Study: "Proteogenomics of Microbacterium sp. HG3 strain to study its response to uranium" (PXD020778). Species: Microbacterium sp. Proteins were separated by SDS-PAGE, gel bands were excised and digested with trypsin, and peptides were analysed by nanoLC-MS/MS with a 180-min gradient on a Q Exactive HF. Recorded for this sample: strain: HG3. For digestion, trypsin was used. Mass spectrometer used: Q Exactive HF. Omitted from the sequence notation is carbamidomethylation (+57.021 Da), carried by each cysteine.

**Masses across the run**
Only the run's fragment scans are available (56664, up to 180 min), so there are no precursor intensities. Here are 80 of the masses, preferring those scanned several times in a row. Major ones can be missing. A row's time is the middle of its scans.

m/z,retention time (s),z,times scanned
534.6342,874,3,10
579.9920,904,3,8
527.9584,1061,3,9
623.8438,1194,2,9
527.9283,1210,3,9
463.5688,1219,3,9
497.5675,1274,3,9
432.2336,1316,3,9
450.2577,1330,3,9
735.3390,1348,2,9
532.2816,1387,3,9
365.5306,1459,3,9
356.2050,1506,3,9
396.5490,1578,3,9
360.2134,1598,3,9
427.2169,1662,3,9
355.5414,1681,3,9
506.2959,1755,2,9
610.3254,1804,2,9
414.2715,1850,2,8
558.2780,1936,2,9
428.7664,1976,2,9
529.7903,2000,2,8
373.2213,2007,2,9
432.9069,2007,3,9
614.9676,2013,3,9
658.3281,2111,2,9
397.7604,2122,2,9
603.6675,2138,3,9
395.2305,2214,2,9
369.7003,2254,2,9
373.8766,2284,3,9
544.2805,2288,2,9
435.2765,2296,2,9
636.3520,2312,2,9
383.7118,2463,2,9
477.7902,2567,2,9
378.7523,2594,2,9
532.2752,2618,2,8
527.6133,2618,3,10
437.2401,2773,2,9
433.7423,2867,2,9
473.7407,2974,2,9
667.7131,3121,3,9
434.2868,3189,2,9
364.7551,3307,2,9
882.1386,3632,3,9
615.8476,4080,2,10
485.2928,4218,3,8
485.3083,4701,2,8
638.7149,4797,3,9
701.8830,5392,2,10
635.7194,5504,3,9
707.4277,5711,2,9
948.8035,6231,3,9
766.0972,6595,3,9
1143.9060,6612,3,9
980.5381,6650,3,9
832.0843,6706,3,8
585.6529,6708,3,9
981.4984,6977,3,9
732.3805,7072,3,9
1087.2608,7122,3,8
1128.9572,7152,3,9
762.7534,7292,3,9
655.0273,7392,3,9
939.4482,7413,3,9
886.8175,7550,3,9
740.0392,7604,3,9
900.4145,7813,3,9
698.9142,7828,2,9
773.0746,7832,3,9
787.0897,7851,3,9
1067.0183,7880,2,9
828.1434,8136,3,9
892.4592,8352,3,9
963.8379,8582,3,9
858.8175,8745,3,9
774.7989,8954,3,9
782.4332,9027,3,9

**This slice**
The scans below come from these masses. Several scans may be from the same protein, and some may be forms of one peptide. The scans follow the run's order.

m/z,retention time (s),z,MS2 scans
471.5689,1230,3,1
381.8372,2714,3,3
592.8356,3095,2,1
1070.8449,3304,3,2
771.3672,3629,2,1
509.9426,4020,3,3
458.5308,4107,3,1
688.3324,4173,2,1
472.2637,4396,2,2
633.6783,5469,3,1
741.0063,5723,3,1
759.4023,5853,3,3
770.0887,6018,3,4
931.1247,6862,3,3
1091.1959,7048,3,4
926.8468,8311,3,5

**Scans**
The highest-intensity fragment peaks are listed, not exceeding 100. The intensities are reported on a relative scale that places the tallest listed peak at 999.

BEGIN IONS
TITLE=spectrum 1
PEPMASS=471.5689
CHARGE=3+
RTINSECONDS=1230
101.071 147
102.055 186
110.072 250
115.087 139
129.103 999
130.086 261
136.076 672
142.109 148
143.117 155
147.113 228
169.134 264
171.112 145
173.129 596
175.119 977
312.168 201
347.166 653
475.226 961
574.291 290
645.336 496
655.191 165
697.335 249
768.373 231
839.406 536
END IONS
Top hit: FRTEYAAVQGDR
How sure: high, 99%
Protein: Exodeoxyribonuclease 7 large subunit (xseA, A0AAJ5SI51, Microbacterium maritypicum)
Labelled peaks:
mz,ion
101.071,immonium Q
102.055,immonium E
136.076,immonium Y
143.117,internal-AV-CO
171.112,internal-AV
175.119,y1
347.166,y3
475.226,y4
574.291,y5
645.336,y6
697.335,b5
768.373,b6
839.406,b7

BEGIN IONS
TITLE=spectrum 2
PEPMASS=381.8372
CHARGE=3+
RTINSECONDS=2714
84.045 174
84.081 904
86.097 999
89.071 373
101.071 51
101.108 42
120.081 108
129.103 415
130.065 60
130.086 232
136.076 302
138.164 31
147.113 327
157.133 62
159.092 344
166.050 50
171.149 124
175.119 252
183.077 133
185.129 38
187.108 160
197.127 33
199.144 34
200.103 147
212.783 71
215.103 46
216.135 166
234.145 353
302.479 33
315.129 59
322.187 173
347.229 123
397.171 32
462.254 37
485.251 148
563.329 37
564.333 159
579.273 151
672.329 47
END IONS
Top hit: unknown

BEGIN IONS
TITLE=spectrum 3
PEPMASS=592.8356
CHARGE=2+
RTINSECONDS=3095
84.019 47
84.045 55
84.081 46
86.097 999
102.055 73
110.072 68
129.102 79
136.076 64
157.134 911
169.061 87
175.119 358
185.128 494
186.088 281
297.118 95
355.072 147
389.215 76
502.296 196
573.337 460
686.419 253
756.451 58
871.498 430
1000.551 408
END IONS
Top hit: ALEGQIALVDR
How sure: high, 99%
Labelled peaks:
mz,ion
84.045,immonium E-H2O
86.097,immonium L/I
102.055,immonium E
157.134,a2
175.119,y1
185.128,b2
186.088,internal-GQ
389.215,y3
502.296,y4
573.337,y5
686.419,y6
871.498,y8
1000.551,y9

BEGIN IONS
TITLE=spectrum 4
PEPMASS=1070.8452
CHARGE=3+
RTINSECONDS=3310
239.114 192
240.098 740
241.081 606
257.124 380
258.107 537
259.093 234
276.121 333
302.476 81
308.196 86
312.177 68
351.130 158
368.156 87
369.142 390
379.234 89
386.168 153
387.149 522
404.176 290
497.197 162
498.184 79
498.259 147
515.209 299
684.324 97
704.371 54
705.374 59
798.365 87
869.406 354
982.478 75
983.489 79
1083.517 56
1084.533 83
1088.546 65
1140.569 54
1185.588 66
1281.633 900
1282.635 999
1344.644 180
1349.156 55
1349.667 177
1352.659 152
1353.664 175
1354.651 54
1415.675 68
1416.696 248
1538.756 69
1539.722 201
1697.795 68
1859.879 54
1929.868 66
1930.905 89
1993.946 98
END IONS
Top hit: [+42.0106]-SEQQPPLATHSPQASAGEAPTTLANGEWHR
How sure: fairly high, 90%
Labelled peaks:
mz,ion
239.114,internal-TH
240.098,internal-EQ-H2O
241.081,b2-H2O
257.124,internal-QQ
258.107,internal-EQ
259.093,b2
308.196,internal-PPL
312.177,y2
368.156,internal-EQQ-H2O
369.142,b3-H2O
379.234,internal-PPLA
386.168,internal-EQQ
387.149,b3
497.197,b4-H2O
498.184,b4-NH3
498.259,y3
515.209,b4
684.324,y5
798.365,y6
869.406,y7
982.478,y8
983.489,y8 iso1
1083.517,y9
1281.633,y11
1282.635,y11 iso1
1352.659,y12
1353.664,y12 iso1
1538.756,y14
1929.868,b19

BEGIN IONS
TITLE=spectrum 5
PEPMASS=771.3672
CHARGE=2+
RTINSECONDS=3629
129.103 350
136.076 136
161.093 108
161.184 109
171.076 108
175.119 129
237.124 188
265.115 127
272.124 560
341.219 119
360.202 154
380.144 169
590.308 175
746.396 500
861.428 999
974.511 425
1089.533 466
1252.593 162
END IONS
Top hit: STTYDIDGVVMANR
How sure: high, 99%
Labelled peaks:
mz,ion
136.076,immonium Y
161.093,a2
171.076,b2-H2O
175.119,y1
272.124,b3-H2O
360.202,y3
380.144,internal-TYD
590.308,y5
746.396,y7
861.428,y8
974.511,y9
1089.533,y10
1252.593,y11

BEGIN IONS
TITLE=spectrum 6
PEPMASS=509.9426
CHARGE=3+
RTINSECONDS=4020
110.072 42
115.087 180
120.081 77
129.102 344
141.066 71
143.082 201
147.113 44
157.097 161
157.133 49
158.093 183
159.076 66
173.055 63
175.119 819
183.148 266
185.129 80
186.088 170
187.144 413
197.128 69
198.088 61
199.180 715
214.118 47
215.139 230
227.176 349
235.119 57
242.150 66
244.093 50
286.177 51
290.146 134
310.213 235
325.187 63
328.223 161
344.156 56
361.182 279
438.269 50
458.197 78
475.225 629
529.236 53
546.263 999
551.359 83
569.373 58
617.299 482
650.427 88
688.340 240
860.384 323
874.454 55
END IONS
Top hit: LLTLAGVGDAAANADR
How sure: high, 99%
Labelled peaks:
mz,ion
115.087,internal-AA-CO
129.102,internal-GV-CO
143.082,internal-AA
157.097,internal-GV
157.133,internal-LA-CO
158.093,y1-NH3
173.055,internal-GD
175.119,y1
185.129,internal-LA
186.088,internal-AN
187.144,internal-LT-CO
197.128,internal-LT-H2O
199.180,a2
214.118,internal-GVG
215.139,internal-LT
227.176,b2
242.150,internal-LAG
244.093,internal-GDA
286.177,internal-TLA
290.146,y2
310.213,b3-H2O
328.223,b3
344.156,y3-NH3
361.182,y3
458.197,y4-NH3
475.225,y4
529.236,y5-NH3
546.263,y5
551.359,b6-H2O
569.373,b6
617.299,y6
650.427,b7-H2O
688.340,y7
860.384,y9

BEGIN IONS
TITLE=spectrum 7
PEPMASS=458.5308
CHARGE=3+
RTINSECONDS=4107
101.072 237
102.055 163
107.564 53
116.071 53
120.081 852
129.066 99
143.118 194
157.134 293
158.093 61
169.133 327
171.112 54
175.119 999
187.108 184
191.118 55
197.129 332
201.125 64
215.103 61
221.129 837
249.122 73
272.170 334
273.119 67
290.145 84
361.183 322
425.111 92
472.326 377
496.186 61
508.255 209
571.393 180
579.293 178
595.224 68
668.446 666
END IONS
Top hit: no peptide assigned

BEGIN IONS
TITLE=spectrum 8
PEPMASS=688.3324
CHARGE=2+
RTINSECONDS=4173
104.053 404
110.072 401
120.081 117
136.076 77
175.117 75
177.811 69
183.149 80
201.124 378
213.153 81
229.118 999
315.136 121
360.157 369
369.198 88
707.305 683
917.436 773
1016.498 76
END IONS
Top hit: DLMVPIPSCTDK
How sure: fairly high, 90%
Protein: Transcriptional regulator (MTE01_27650, A0A4Y3QRZ7, Microbacterium testaceum)
Labelled peaks:
mz,ion
104.053,immonium M
201.124,a2
229.118,b2
360.157,b3
707.305,y6
917.436,y8
1016.498,y9

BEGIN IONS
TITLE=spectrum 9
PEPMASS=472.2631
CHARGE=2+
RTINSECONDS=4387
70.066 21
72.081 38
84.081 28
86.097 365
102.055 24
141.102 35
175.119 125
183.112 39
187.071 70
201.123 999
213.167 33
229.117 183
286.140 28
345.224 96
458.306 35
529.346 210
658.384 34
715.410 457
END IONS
Top hit: DLGEALGLR
How sure: fairly high, 90%
Alternatives: DIGEALGLR [very low, 10%]
Protein: Rhodanese-related sulfurtransferase (NMQ05_14035, A0ACD4B3K4, Microbacterium maritypicum)
Labelled peaks for the first candidate:
mz,ion
86.097,immonium L/I
102.055,immonium E
175.119,y1
187.071,internal-GE
201.123,a2
229.117,b2
286.140,b3
345.224,y3
458.306,y4
529.346,y5
658.384,y6
715.410,y7

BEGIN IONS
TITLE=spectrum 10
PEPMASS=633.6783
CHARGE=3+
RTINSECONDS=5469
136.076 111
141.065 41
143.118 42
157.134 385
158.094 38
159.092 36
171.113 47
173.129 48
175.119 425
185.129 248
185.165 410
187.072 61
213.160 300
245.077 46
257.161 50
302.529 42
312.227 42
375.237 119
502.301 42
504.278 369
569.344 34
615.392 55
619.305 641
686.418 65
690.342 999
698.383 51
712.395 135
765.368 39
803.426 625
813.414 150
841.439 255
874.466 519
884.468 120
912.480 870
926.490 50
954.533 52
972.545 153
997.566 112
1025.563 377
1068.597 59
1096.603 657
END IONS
Top hit: VLDRLDEALALADETVR
How sure: high, 99%
Labelled peaks:
mz,ion
157.134,internal-AL-CO
158.094,y1-NH3
175.119,y1
185.129,internal-AL
185.165,a2
187.072,internal-AD
213.160,b2
245.077,internal-DE
257.161,y2-NH3
375.237,y3
504.278,y4
619.305,y5
690.342,y6
698.383,b13²⁺
712.395,b6
803.426,y7
841.439,b7
874.466,y8
912.480,b8
997.566,a9
1025.563,b9
1096.603,b10
Further peaks fit a co-eluting peptide: VIVLGSTGSIGTQALDVIR (3+, m/z 633.70): b3 312.227, y4 502.301, y6 686.418, y9 972.545

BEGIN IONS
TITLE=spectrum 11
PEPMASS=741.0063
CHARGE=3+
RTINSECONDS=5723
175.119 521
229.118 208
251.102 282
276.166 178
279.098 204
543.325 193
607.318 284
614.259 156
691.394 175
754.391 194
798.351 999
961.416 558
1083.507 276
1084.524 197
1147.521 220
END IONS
Top hit: HNVGFQDYIDYDFAM[+15.9949]LTR
How sure: fairly high, 90%
Labelled peaks:
mz,ion
175.119,y1
229.118,internal-ID
251.102,internal-DY-CO
276.166,y2
279.098,internal-DY
543.325,y5-CH4SO
607.318,y5
754.391,y6
798.351,b7
961.416,b8
1083.507,y9-CH4SO

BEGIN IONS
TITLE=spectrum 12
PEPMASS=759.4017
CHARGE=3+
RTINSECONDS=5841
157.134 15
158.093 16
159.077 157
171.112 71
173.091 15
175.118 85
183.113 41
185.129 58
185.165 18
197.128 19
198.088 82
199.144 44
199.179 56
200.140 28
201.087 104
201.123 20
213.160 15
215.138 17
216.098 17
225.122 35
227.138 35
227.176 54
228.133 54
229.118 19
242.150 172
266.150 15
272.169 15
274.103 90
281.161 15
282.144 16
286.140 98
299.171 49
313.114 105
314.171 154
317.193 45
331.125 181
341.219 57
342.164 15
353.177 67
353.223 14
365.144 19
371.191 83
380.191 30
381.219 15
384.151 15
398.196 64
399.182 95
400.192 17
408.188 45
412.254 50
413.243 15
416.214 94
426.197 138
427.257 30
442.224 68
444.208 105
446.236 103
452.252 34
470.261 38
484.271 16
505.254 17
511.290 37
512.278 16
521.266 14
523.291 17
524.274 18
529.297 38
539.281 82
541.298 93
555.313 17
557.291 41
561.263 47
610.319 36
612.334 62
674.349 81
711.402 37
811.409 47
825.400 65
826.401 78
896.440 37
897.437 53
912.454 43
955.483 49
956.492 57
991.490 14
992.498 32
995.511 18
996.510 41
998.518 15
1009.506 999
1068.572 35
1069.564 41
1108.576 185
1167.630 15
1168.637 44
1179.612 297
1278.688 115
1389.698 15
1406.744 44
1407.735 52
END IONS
Top hit: GTGDLLAELQVAVPTHLDEAAR
How sure: high, 99%
Labelled peaks:
mz,ion
157.134,internal-LA-CO
158.093,y1-NH3
159.077,b2
171.112,internal-VA
173.091,internal-AE-CO
175.118,y1
185.129,internal-LA
197.128,internal-VP
198.088,b3-H2O
199.179,internal-LL-CO
200.140,internal-QV-CO
201.087,internal-AE
201.123,internal-DL-CO
216.098,b3
227.176,internal-LL
228.133,internal-QV
229.118,internal-DL
242.150,internal-LQ
274.103,internal-TGD
286.140,internal-GDL
299.171,internal-QVA
313.114,b4-H2O
314.171,internal-LAE
317.193,y3
331.125,b4
341.219,internal-LQV
371.191,internal-ELQ
412.254,internal-LQVA
413.243,internal-DLLA
416.214,a5
426.197,b5-H2O
427.257,internal-LLAE
444.208,b5
446.236,y4
470.261,internal-ELQV
505.254,y9²⁺
529.297,a6
539.281,b6-H2O
557.291,b6
561.263,y5
610.319,b7-H2O
674.349,y6
811.409,y7
912.454,y8
991.490,y9-H2O
998.518,b10
1009.506,y9
1108.576,y10
1179.612,y11
1278.688,y12
1389.698,y13-NH3
1406.744,y13

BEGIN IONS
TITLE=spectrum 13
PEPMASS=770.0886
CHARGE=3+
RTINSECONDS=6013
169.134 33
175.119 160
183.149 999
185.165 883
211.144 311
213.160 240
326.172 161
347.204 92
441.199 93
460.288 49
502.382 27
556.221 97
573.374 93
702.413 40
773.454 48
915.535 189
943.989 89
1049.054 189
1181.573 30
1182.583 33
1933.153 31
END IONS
Top hit: VIPLDDDGALRLDAAAELITAR
How sure: fairly high, 90%
Labelled peaks:
mz,ion
175.119,y1
183.149,internal-IP-CO
185.165,a2
211.144,internal-IP
213.160,b2
326.172,internal-PLD
347.204,y3
441.199,internal-PLDD
460.288,y4
573.374,y5
702.413,y6
773.454,y7
915.535,y9

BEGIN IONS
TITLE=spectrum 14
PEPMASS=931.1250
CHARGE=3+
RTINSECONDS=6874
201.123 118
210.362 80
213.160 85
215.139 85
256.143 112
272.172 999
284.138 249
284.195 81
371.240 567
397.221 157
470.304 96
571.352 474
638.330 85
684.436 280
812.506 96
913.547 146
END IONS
Top hit: GTTPWLAESLEWNDDYTQLTVVPR
How sure: fairly high, 90%
Labelled peaks:
mz,ion
201.123,internal-SL
215.139,internal-LT
256.143,internal-PW-CO
272.172,y2
284.138,internal-PW
371.240,y3
397.221,internal-PWL
470.304,y4
571.352,y5
638.330,b6-H2O
684.436,y6
812.506,y7
913.547,y8

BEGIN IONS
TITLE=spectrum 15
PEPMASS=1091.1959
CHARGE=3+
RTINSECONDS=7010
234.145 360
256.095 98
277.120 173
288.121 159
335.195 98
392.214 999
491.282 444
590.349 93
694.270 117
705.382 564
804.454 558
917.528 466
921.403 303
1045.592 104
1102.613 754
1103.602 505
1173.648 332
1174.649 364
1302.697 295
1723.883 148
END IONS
Top hit: no reliable match
Part of the spectrum fits: TADAGDYNLGQELTVDGTFEAGQLVDVVGTSK (3+, m/z 1090.86): y2 234.145, b3 288.121, y3 335.195, y4 392.214, y5 491.282, y6 590.349, b7 694.270, y7 705.382, y9 917.528, y10 1045.592, y11 1102.613, y12 1173.648, y13 1302.697

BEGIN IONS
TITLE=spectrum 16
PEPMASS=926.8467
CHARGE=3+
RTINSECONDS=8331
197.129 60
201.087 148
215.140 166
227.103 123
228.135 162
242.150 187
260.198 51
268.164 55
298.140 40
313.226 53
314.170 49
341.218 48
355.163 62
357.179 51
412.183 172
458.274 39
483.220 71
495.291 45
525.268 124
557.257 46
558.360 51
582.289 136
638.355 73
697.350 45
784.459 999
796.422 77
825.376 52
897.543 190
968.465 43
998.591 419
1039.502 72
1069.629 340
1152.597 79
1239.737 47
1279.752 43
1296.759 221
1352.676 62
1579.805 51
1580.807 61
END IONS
Top hit: not identified

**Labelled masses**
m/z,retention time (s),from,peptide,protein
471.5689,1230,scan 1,FRTEYAAVQGDR,xseA
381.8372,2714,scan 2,no label,-
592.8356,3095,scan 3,ALEGQIALVDR,-
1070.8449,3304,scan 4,[+42.0106]-SEQQPPLATHSPQASAGEAPTTLANGEWHR,-
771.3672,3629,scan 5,STTYDIDGVVMANR,-
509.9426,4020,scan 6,LLTLAGVGDAAANADR,-
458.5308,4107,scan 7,no label,-
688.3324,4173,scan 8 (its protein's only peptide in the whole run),DLMVPIPSCTDK,Transcriptional regulator (A0A4Y3QRZ7) (rests on one peptide)
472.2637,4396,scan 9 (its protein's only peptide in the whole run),DLGEALGLR,Rhodanese-related sulfurtransferase (A0ACD4B3K4) (rests on one peptide)
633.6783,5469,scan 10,VLDRLDEALALADETVR,-
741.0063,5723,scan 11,HNVGFQDYIDYDFAM[+15.9949]LTR,-
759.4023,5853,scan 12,GTGDLLAELQVAVPTHLDEAAR,-
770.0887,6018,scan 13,VIPLDDDGALRLDAAAELITAR,-
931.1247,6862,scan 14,GTTPWLAESLEWNDDYTQLTVVPR,-
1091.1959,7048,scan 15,no label,-
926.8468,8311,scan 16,no label,-